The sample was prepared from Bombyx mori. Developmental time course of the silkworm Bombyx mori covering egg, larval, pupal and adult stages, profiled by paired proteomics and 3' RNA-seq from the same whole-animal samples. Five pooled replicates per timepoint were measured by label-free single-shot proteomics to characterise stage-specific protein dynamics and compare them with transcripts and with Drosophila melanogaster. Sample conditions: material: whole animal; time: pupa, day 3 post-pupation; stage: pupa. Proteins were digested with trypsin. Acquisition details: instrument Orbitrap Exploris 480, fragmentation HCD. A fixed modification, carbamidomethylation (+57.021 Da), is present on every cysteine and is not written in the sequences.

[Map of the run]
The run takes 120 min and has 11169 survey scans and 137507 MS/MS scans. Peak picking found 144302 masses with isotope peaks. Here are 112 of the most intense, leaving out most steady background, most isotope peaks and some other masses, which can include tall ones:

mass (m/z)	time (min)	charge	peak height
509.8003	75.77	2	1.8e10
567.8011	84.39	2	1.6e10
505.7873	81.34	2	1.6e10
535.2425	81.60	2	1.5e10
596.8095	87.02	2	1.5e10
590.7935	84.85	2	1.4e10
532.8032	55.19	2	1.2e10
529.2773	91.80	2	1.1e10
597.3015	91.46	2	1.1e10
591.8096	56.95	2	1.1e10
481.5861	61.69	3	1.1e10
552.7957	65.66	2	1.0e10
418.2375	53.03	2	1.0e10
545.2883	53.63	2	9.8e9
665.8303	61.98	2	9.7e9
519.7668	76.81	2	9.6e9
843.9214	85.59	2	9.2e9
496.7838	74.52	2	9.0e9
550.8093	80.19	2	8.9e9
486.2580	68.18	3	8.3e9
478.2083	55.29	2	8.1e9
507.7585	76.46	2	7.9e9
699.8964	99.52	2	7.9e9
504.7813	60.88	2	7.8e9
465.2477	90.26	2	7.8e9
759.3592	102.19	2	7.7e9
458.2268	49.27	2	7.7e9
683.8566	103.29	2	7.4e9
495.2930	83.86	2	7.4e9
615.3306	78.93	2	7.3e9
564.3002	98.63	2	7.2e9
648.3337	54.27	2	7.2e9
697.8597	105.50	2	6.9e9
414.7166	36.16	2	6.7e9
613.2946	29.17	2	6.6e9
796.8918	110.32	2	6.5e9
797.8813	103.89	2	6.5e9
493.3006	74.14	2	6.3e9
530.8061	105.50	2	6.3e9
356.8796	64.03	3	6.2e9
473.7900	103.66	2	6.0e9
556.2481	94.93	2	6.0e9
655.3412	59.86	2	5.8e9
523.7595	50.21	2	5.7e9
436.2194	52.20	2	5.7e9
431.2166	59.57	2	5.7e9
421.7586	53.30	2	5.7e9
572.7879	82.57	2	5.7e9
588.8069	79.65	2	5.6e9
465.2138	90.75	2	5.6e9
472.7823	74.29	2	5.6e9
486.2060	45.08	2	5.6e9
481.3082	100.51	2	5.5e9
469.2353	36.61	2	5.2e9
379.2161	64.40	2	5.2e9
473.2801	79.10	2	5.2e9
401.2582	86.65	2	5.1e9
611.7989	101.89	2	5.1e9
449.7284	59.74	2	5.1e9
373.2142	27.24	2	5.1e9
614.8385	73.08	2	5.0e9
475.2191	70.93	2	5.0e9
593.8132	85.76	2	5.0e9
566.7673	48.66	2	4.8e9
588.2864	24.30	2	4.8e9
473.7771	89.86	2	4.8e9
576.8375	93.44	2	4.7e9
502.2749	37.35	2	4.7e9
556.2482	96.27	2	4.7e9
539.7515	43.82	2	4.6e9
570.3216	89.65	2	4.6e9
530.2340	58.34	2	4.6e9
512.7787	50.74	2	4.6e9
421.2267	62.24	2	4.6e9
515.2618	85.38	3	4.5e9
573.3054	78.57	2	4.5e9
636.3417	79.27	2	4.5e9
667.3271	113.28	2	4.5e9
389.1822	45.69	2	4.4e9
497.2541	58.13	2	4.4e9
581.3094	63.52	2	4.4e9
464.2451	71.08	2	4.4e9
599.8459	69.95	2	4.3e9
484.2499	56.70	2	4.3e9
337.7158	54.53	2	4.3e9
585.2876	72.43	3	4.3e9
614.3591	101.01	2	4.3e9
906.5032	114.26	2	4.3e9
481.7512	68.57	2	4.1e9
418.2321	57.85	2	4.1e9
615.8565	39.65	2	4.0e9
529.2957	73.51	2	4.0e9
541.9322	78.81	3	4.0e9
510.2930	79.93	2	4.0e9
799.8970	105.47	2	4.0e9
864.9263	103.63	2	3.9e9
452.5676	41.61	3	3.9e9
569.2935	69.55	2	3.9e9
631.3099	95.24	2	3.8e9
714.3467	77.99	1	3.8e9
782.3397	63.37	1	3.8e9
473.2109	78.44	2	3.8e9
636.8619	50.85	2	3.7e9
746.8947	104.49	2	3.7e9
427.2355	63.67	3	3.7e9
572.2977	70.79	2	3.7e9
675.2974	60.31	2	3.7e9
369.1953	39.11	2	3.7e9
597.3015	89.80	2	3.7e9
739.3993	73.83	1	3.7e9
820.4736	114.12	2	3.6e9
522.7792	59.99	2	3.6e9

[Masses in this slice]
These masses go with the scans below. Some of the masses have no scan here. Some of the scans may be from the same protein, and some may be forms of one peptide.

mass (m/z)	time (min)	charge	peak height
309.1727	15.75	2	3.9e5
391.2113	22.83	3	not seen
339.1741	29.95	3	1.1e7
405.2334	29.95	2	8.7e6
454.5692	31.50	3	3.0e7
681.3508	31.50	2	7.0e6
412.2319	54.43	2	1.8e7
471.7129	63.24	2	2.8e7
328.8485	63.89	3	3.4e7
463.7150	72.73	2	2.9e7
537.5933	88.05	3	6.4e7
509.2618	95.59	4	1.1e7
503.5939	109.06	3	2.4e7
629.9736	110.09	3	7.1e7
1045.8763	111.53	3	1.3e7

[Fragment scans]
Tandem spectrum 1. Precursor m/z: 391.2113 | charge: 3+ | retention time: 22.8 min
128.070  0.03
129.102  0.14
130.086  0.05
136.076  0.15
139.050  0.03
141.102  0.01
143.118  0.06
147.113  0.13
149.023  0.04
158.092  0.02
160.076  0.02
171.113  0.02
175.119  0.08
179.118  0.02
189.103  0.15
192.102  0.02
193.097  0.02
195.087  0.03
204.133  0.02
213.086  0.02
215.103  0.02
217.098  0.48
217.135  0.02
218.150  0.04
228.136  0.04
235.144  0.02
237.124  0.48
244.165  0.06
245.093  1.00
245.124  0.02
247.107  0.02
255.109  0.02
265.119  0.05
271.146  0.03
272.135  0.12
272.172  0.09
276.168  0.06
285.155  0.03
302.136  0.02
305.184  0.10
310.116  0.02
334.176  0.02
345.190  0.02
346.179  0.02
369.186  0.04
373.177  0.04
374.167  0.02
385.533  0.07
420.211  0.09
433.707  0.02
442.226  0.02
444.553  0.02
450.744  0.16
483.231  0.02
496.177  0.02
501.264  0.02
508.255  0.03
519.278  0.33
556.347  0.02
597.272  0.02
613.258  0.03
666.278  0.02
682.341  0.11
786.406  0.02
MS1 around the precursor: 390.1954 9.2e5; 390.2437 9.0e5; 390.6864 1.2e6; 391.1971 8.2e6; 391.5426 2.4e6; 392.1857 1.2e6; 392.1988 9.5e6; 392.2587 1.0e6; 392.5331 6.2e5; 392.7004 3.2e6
Ranked matches:
#1 RDPNNFRPR [90%]
Protein: ATP-binding cassette sub-family E member 1 (692455, A0A8R2GBX1)
Matched peaks: 175.12 y1 | 272.17 y2 | 345.19 y5^2+ | 450.74 y7^2+ | 508.26 y8^2+ | 272.14 b2 | 369.19 b3 | 483.23 b4 | 597.27 b5 | 158.09 y1-17 | 786.41 y6-17 | 442.23 y7-17^2+ | 255.11 b2-17 | 385.53 precursor-17^3+

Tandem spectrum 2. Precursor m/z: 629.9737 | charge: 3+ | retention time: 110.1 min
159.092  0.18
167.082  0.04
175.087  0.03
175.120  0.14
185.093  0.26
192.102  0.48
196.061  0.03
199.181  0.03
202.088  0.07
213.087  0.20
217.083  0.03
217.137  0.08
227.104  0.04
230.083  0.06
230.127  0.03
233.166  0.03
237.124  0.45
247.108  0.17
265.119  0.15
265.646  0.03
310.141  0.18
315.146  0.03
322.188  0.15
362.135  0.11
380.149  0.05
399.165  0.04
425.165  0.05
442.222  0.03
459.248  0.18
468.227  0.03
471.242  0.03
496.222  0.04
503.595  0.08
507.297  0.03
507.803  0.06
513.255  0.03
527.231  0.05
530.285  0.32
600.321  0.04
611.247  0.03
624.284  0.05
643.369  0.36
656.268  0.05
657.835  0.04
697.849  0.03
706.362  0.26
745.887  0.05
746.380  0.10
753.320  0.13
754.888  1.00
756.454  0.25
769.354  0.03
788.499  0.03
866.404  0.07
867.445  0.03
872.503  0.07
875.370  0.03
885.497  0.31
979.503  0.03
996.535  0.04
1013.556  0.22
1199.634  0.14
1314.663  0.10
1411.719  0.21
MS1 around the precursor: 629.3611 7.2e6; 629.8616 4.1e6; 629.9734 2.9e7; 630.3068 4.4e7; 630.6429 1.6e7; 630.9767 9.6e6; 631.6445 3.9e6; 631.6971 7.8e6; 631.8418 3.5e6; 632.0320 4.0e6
Ranked matches:
#1 YTDPPDWQEILAHFR [99%]
Protein: ATP-binding cassette sub-family E member 1 (692455, A0A8R2GBX1)
Matched peaks: 175.12 y1 | 322.19 y2 | 459.25 y3 | 230.13 y3^2+ | 530.29 y4 | 265.65 y4^2+ | 643.37 y5 | 756.45 y6 | 885.50 y7 | 1013.56 y8 | 1199.63 y9 | 600.32 y9^2+ | 1314.66 y10 | 657.84 y10^2+ | 1411.72 y11 | 706.36 y11^2+ | 754.89 y12^2+ | 503.60 y12^3+ | 265.12 b2 | 380.15 b3 | 442.22 y3-17 | 513.26 y4-17 | 996.54 y8-17 | 697.85 y11-17^2+ | 745.89 y12-18^2+ | 746.38 y12-17^2+ | 247.11 b2-18 | 362.14 b3-18 | 237.12 a2 | 185.09 internal-DP-28 | 213.09 internal-DP | 217.08 internal-TD | 310.14 internal-DPP | 315.15 internal-WQ | 399.17 internal-PDW | 425.17 internal-DPPD | 496.22 internal-PPDW | 624.28 internal-PPDWQ | 656.27 internal-PDWQE | 753.32 internal-PPDWQE | 769.35 internal-PDWQEI | 159.09 imm(W)

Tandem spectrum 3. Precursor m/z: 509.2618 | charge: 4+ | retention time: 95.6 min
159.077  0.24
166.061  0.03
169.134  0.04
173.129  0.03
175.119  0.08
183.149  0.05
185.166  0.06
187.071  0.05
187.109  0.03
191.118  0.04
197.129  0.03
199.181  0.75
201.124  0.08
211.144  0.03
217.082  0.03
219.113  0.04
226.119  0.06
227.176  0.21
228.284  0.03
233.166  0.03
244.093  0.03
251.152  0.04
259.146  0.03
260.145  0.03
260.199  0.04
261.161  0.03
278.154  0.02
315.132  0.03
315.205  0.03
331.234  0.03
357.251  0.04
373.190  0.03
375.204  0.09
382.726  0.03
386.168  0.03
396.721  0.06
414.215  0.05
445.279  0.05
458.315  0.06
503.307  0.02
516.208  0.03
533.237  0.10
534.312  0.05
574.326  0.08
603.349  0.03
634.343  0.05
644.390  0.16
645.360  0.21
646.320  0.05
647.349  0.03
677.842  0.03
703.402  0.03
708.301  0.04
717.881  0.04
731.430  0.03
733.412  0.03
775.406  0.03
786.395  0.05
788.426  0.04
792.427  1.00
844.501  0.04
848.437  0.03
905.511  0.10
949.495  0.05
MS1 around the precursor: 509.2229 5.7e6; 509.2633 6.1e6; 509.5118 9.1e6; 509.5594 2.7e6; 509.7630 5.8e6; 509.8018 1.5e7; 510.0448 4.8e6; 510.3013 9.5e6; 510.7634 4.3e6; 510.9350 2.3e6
Ranked matches:
#1 DAYIHPQFLTDVMKPMK [90%]
Protein: ATP-binding cassette sub-family E member 1 (692455, A0A8R2GBX1)
Matched peaks: 278.15 y2 | 375.20 y3 | 503.31 y4 | 634.34 y5 | 733.41 y6 | 848.44 y7 | 949.50 y8 | 717.88 y12^2+ | 187.07 b2 | 260.15 y2-18 | 159.08 a2
Further peaks fit a co-eluting peptide: LIFAENAIK, 2+, precursor 509.80. Ions: 227.18 b2 | 260.20 y2 | 331.23 y3 | 445.28 b4 | 574.33 b5 | 645.36 y6 | 792.43 y7 | 905.51 y8

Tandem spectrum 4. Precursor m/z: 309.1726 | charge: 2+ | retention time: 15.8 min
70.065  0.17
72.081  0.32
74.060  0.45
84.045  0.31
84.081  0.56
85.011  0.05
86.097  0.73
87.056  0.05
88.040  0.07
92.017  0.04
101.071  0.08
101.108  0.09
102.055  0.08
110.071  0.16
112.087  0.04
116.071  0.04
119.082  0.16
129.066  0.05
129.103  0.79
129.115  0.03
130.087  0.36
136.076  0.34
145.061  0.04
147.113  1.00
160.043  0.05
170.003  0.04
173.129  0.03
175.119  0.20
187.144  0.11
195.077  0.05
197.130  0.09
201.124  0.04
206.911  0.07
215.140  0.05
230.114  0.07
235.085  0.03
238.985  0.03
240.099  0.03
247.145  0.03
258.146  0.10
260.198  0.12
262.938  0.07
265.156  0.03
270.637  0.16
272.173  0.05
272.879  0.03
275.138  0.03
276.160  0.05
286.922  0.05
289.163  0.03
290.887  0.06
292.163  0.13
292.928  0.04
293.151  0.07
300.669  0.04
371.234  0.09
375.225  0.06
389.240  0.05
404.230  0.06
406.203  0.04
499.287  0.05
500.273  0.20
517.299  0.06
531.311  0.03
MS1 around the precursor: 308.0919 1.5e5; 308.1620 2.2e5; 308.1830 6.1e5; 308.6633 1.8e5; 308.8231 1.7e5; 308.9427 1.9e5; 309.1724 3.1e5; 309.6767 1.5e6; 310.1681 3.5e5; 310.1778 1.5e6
Ranked matches: no reliable match

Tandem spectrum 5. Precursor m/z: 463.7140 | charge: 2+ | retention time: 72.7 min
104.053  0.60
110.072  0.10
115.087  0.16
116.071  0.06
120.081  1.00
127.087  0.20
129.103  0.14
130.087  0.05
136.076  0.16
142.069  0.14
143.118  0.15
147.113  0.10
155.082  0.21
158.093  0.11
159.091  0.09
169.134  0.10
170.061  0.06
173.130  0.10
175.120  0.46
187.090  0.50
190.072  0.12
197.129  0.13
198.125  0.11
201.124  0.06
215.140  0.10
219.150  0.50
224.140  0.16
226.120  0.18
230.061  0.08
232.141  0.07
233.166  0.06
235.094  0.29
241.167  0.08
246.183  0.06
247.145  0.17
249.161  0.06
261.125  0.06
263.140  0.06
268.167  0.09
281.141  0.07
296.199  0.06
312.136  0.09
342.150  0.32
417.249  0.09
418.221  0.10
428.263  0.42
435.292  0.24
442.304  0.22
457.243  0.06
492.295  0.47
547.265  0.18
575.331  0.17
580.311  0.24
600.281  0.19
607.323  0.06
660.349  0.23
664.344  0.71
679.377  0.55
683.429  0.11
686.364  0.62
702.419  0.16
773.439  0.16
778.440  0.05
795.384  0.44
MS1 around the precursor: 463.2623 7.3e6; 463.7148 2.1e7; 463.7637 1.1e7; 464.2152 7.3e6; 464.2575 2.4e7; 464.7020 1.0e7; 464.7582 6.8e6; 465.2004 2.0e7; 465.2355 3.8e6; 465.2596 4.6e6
Ranked matches:
#1 MMGDFGLR [99%]
Protein: ATP-binding cassette sub-family E member 1 (692455, A0A8R2GBX1)
Matched peaks: 175.12 y1 | 492.30 y4 | 607.32 y5 | 664.34 y6 | 795.38 y7 | 158.09 y1-17 | 235.09 a2 | 104.05 imm(M) | 120.08 imm(F)
Further peaks fit a co-eluting peptide: GPLIEGWR, 2+, precursor 464.26. Ions: 155.08 b2 | 268.17 b3 | 418.22 y3 | 547.27 y4 | 660.35 y5 | 773.44 y6

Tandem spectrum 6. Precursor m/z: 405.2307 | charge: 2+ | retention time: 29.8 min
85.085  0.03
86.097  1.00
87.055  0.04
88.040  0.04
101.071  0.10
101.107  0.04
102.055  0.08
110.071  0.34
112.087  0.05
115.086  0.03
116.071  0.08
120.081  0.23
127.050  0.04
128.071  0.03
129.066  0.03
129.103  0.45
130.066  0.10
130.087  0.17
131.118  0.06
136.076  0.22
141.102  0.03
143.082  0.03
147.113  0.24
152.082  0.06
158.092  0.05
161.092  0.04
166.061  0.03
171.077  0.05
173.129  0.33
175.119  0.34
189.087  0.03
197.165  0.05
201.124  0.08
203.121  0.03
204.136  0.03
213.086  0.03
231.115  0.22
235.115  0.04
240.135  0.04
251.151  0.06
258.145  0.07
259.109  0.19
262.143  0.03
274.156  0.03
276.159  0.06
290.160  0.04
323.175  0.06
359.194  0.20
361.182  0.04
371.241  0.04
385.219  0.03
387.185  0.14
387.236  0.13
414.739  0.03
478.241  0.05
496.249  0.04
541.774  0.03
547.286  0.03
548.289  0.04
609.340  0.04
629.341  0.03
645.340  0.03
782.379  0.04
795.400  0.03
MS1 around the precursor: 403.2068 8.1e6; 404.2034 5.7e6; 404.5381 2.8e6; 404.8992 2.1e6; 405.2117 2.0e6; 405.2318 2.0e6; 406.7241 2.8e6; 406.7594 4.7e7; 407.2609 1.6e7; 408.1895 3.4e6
Ranked matches:
#1 SLIHPDK [98%]
Protein: ATP-binding cassette sub-family E member 1 (692455, A0A8R2GBX1)
Matched peaks: 147.11 y1 | 262.14 y2 | 359.19 y3 | 496.25 y4 | 609.34 y5 | 201.12 b2 | 129.10 y1-18 | 130.09 y1-17 | 478.24 y4-18 | 645.34 b6-18 | 323.18 b6-18^2+ | 173.13 a2 | 213.09 internal-PD | 251.15 internal-IH | 86.10 imm(L/I) | 88.04 imm(D) | 101.11 imm(K) | 110.07 imm(H)

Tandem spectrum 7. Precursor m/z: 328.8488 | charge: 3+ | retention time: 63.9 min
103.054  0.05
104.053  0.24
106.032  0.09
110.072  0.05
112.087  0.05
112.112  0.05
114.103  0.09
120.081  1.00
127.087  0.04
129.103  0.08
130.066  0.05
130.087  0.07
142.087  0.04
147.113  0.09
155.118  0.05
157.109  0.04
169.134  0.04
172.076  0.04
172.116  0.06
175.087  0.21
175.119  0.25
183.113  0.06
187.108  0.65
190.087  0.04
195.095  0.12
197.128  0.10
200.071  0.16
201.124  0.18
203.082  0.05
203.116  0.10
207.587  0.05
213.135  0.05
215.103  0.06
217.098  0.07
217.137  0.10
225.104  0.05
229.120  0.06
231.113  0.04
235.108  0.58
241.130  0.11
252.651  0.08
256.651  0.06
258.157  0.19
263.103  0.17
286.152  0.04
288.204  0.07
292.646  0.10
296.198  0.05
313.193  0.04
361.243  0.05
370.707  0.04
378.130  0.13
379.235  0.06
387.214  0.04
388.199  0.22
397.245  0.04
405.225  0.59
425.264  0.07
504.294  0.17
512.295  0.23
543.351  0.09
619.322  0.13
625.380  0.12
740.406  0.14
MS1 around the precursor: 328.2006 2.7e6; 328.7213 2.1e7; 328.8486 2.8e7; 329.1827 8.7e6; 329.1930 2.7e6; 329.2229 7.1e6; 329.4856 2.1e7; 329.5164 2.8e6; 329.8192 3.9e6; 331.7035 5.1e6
Ranked matches:
#1 MLDLSHIR [99%]
Protein: ATP-binding cassette sub-family E member 1 (692455, A0A8R2GBX1)
Matched peaks: 175.12 y1 | 288.20 y2 | 425.26 y3 | 213.14 y3^2+ | 512.30 y4 | 256.65 y4^2+ | 625.38 y5 | 313.19 y5^2+ | 740.41 y6 | 370.71 y6^2+ | 157.11 y1-18 | 217.14 a2 | 104.05 imm(M) | 110.07 imm(H) | 112.09 imm(R-17)

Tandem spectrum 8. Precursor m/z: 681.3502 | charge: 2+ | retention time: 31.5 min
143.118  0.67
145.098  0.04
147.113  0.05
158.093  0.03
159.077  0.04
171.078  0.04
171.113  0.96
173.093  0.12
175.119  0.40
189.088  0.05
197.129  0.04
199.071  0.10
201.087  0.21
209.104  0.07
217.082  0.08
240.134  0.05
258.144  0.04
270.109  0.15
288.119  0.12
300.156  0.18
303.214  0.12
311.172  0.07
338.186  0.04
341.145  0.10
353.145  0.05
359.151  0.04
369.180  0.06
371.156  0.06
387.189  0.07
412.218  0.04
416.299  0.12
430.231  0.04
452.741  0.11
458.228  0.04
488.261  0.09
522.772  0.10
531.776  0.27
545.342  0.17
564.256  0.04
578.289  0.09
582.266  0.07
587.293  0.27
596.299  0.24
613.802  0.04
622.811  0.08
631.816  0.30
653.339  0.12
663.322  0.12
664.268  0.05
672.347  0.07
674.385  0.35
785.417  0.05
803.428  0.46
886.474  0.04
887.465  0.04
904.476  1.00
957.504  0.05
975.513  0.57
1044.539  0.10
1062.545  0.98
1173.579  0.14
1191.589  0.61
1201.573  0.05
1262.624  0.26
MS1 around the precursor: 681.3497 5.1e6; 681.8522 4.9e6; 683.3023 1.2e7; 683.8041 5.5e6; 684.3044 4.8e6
Ranked matches:
#1 VAESATEEEIKR [99%]
Protein: ATP-binding cassette sub-family E member 1 (692455, A0A8R2GBX1)
Matched peaks: 175.12 y1 | 303.21 y2 | 416.30 y3 | 545.34 y4 | 674.39 y5 | 803.43 y6 | 904.48 y7 | 452.74 y7^2+ | 975.51 y8 | 488.26 y8^2+ | 1062.55 y9 | 531.78 y9^2+ | 1191.59 y10 | 596.30 y10^2+ | 1262.62 y11 | 631.82 y11^2+ | 171.11 b2 | 300.16 b3 | 387.19 b4 | 458.23 b5 | 158.09 y1-17 | 785.42 y6-18 | 957.50 y8-18 | 1044.54 y9-18 | 522.77 y9-18^2+ | 1173.58 y10-18 | 587.29 y10-18^2+ | 622.81 y11-18^2+ | 369.18 b4-18 | 143.12 a2 | 430.23 a5 | 672.35 precursor-18^2+ | 145.10 internal-AT-28 | 159.08 internal-SA | 173.09 internal-AT | 189.09 internal-ES-28 | 199.07 internal-ES-18 | 201.09 internal-AE | 217.08 internal-ES | 270.11 internal-AES-18 | 288.12 internal-AES

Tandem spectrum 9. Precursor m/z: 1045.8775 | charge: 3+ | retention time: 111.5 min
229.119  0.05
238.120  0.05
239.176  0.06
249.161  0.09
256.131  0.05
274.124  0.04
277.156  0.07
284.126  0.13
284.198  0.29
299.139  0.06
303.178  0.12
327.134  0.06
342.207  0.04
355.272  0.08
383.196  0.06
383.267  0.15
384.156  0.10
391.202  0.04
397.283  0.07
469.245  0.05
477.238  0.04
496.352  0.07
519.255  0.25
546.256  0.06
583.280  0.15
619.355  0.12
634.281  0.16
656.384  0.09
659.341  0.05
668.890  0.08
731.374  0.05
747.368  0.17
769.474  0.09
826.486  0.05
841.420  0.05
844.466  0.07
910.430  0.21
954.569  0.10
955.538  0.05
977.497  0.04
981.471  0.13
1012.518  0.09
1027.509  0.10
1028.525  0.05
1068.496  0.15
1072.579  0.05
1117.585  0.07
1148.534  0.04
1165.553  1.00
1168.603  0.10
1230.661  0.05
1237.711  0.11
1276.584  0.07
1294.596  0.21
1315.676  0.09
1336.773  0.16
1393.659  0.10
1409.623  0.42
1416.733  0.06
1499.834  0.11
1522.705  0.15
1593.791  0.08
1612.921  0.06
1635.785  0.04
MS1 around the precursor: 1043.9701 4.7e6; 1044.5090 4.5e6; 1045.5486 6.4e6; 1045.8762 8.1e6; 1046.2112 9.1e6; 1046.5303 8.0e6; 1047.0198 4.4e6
Ranked matches:
#1 VALVLCLGKPADVYLIDEPSAYLDSEQR via the M+1 peak [99%]
Protein: ATP-binding cassette sub-family E member 1 (692455, A0A8R2GBX1)
Matched peaks: 303.18 y2 | 519.26 y4 | 634.28 y5 | 747.37 y6 | 910.43 y7 | 981.47 y8 | 1068.50 y9 | 1165.55 y10 | 583.28 y10^2+ | 1294.60 y11 | 1409.62 y12 | 1522.71 y13 | 1635.79 y14 | 1012.52 y27^3+ | 284.20 b3 | 383.27 b4 | 496.35 b5 | 656.38 b6 | 769.47 b7 | 826.49 b8 | 1237.71 b12 | 619.36 b12^2+ | 1336.77 b13 | 668.89 b13^2+ | 1499.83 b14 | 1612.92 b15 | 1416.73 b26^2+ | 1148.53 y10-17 | 1276.58 y11-18 | 355.27 a4 | 229.12 internal-ID | 238.12 internal-PSA-18 | 249.16 internal-YL-28 | 256.13 internal-PSA | 274.12 internal-LC | 277.16 internal-YL | 284.13 internal-PAD | 342.21 internal-LID | 383.20 internal-PADV | 397.28 internal-ALVL | 546.26 internal-PADVY | 659.34 internal-PADVYL

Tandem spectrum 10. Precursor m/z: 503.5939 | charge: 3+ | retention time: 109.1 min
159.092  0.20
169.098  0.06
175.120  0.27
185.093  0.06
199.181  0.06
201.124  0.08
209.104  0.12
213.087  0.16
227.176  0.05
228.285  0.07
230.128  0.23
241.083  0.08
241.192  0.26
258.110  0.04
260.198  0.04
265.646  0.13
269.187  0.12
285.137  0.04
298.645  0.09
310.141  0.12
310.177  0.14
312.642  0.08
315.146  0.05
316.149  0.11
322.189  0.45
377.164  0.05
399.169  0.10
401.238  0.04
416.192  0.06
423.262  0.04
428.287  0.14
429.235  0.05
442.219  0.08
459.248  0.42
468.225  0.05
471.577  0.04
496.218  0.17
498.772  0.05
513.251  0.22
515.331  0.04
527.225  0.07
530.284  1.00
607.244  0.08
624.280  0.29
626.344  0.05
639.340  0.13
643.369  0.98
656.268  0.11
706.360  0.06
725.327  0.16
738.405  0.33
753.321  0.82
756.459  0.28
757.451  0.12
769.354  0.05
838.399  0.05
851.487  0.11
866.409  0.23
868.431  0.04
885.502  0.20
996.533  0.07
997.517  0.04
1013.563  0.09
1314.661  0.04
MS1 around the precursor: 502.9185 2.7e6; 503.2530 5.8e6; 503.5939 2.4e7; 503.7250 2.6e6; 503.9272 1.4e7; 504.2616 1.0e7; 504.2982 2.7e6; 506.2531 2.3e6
Compared with scan 2, this peptide measures about 379.14 Da lighter. Shared peaks include scan 2's y4, y4^2+, y5, y6, y7, y8, y10 and y11^2+.
Ranked matches:
#1 PPDWQEILAHFR [99%]
Protein: ATP-binding cassette sub-family E member 1 (692455, A0A8R2GBX1)
Matched peaks: 175.12 y1 | 322.19 y2 | 459.25 y3 | 230.13 y3^2+ | 530.28 y4 | 265.65 y4^2+ | 643.37 y5 | 756.46 y6 | 885.50 y7 | 1013.56 y8 | 1314.66 y10 | 706.36 y11^2+ | 310.14 b3 | 496.22 b4 | 624.28 b5 | 753.32 b6 | 866.41 b7 | 442.22 y3-17 | 626.34 y5-17 | 996.53 y8-17 | 498.77 y8-17^2+ | 468.23 a4 | 725.33 a6 | 185.09 internal-PD-28 | 199.18 internal-IL-28 | 209.10 internal-AH | 213.09 internal-PD | 227.18 internal-IL | 258.11 internal-QE | 285.14 internal-HF | 315.15 internal-WQ | 399.17 internal-PDW | 527.23 internal-PDWQ | 656.27 internal-PDWQE | 769.35 internal-PDWQEI | 159.09 imm(W)

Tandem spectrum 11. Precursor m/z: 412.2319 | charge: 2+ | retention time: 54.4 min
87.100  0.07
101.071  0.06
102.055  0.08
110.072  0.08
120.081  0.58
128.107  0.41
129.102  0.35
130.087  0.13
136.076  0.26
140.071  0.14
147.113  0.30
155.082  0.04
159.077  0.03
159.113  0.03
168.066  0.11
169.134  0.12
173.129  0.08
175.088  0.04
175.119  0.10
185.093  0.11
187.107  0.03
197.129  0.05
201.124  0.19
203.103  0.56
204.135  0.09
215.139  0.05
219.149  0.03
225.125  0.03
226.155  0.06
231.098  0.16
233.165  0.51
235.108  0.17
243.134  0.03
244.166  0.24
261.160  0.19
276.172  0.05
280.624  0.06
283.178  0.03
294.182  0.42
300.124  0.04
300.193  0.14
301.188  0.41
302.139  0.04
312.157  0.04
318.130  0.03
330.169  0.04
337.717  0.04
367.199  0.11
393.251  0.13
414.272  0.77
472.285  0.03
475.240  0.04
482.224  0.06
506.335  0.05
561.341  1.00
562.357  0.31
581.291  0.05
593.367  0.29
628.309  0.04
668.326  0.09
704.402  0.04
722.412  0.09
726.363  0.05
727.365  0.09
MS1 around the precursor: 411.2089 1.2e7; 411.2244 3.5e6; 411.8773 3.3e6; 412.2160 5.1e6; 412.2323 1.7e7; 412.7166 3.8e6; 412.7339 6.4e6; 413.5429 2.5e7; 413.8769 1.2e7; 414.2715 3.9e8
Ranked matches:
#1 TESLVFK [99%]
Protein: ATP-binding cassette sub-family E member 1 (692455, A0A8R2GBX1)
Matched peaks: 147.11 y1 | 294.18 y2 | 393.25 y3 | 506.34 y4 | 593.37 y5 | 722.41 y6 | 231.10 b2 | 318.13 b3 | 129.10 y1-18 | 130.09 y1-17 | 276.17 y2-18 | 704.40 y6-18 | 203.10 a2 | 300.19 internal-SLV | 312.16 internal-ESL-18 | 330.17 internal-ESL | 102.06 imm(E) | 120.08 imm(F)

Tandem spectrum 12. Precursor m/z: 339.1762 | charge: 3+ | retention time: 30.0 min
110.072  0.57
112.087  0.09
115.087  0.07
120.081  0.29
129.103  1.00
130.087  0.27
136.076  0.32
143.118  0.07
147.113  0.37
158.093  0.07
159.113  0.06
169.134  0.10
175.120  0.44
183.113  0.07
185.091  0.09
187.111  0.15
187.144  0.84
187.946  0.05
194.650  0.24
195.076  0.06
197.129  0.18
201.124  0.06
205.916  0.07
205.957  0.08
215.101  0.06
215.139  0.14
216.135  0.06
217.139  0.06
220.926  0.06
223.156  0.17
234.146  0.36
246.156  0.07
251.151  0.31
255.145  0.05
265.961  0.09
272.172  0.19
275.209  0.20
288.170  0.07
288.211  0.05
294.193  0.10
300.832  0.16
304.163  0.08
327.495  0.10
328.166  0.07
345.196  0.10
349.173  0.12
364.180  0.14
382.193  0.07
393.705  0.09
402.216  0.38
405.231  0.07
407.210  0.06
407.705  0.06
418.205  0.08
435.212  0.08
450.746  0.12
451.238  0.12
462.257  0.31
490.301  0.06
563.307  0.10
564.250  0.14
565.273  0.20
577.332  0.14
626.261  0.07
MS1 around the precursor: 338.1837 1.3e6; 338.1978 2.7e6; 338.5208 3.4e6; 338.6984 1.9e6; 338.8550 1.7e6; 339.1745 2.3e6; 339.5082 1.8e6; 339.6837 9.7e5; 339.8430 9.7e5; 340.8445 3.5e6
Relative to scan 1, the neutral mass is about 156.11 Da lighter. Shared peaks include scan 1's y1, y2, y5^2+ and y7^2+.
Ranked matches:
#1 DPNNFRPR [90%]
Protein: ATP-binding cassette sub-family E member 1 (692455, A0A8R2GBX1)
Matched peaks: 175.12 y1 | 272.17 y2 | 288.17 y4^2+ | 345.20 y5^2+ | 402.22 y6^2+ | 450.75 y7^2+ | 300.83 y7^3+ | 158.09 y1-17 | 255.15 y2-17 | 393.71 y6-17^2+ | 195.08 b2-18 | 185.09 a2 | 112.09 imm(R-17) | 120.08 imm(F)

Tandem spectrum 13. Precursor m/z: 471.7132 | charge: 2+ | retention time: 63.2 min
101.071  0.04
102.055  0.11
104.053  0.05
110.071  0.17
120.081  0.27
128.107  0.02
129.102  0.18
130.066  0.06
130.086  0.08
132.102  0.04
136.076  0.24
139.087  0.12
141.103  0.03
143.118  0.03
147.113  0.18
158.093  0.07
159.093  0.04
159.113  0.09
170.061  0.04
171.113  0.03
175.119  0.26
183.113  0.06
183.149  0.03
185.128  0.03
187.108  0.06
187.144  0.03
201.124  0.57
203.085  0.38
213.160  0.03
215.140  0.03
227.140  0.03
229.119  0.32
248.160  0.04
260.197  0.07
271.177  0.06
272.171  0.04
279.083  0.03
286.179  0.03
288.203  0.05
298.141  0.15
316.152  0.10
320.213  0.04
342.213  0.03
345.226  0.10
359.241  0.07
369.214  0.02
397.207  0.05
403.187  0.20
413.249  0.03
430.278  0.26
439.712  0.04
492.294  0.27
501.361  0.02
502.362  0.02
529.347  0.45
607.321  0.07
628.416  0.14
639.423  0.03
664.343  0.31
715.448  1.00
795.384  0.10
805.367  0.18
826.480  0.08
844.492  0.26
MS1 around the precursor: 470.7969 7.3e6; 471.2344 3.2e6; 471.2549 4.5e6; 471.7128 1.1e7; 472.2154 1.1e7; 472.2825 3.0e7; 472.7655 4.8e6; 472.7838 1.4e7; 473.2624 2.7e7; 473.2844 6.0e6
Relative to scan 5, the neutral mass is about 16.00 Da heavier. Recurring here: that scan's y1, y4, y5, y6 and y7.
Ranked matches:
#1 M[Oxidation]MGDFGLR [98%]
Protein: ATP-binding cassette sub-family E member 1 (692455, A0A8R2GBX1)
Matched peaks: 175.12 y1 | 288.20 y2 | 345.23 y3 | 492.29 y4 | 607.32 y5 | 664.34 y6 | 795.38 y7 | 279.08 b2 | 158.09 y1-17 | 271.18 y2-17 | 439.71 precursor-64^2+ | 104.05 imm(M) | 120.08 imm(F)

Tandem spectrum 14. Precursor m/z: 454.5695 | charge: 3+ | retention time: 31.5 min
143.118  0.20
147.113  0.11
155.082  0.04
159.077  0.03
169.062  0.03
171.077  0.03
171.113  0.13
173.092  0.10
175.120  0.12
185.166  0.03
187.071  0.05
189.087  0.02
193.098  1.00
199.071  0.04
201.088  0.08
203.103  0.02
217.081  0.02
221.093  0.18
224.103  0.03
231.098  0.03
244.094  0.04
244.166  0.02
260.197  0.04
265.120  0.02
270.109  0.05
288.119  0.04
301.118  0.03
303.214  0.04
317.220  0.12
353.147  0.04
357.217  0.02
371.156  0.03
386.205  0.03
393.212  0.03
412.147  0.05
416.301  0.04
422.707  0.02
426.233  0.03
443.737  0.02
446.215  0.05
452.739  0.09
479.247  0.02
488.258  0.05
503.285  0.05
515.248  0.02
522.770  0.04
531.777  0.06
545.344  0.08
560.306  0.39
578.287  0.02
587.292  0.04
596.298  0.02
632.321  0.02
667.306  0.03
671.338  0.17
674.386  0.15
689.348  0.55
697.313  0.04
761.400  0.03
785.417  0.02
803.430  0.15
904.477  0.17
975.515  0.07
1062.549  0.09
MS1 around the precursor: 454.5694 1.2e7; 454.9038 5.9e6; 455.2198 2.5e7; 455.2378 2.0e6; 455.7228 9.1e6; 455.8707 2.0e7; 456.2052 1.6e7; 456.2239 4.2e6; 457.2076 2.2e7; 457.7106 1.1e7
Same neutral mass as scan 8, in a different charge state and at about the same time. Shared peaks include scan 8's y6, y7, y7^2+, y8, y8^2+, y9, y9^2+ and y10^2+.
Ranked matches:
#1 VAESATEEEIKR [99%]
Protein: ATP-binding cassette sub-family E member 1 (692455, A0A8R2GBX1)
Matched peaks: 175.12 y1 | 303.21 y2 | 416.30 y3 | 545.34 y4 | 674.39 y5 | 803.43 y6 | 904.48 y7 | 452.74 y7^2+ | 975.52 y8 | 488.26 y8^2+ | 1062.55 y9 | 531.78 y9^2+ | 596.30 y10^2+ | 171.11 b2 | 785.42 y6-18 | 393.21 y6-18^2+ | 443.74 y7-18^2+ | 522.77 y9-18^2+ | 587.29 y10-18^2+ | 143.12 a2 | 270.11 internal-AES-18 | 288.12 internal-AES

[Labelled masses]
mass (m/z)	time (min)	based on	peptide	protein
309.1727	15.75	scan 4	unknown	-
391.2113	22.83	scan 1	RDPNNFRPR	ATP-binding cassette sub-family E member 1 (A0A8R2GBX1)
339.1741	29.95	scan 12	DPNNFRPR	ATP-binding cassette sub-family E member 1 (A0A8R2GBX1)
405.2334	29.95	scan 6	SLIHPDK	ATP-binding cassette sub-family E member 1 (A0A8R2GBX1)
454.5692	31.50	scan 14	VAESATEEEIKR	ATP-binding cassette sub-family E member 1 (A0A8R2GBX1)
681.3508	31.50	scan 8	VAESATEEEIKR	ATP-binding cassette sub-family E member 1 (A0A8R2GBX1)
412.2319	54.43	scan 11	TESLVFK	ATP-binding cassette sub-family E member 1 (A0A8R2GBX1)
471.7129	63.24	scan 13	M[Oxidation]MGDFGLR	ATP-binding cassette sub-family E member 1 (A0A8R2GBX1)
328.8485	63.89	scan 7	MLDLSHIR	ATP-binding cassette sub-family E member 1 (A0A8R2GBX1)
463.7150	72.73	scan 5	MMGDFGLR	ATP-binding cassette sub-family E member 1 (A0A8R2GBX1)
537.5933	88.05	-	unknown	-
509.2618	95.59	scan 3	DAYIHPQFLTDVMKPMK	ATP-binding cassette sub-family E member 1 (A0A8R2GBX1)
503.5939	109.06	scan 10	PPDWQEILAHFR	ATP-binding cassette sub-family E member 1 (A0A8R2GBX1)
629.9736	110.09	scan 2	YTDPPDWQEILAHFR	ATP-binding cassette sub-family E member 1 (A0A8R2GBX1)
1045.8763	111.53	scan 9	VALVLCLGKPADVYLIDEPSAYLDSEQR via the M+1 peak	ATP-binding cassette sub-family E member 1 (A0A8R2GBX1)

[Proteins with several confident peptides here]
- Scans 1, 2, 3, 5, 6, 7, 8, 9, 10, 11, 12, 13 and 14: 11 peptides of ATP-binding cassette sub-family E member 1 (692455, A0A8R2GBX1). These scans cover residues 183-197, 252-259, 310-316, 375-393, 405-412, 484-500, 520-547 and 618-626 of its 649 residues.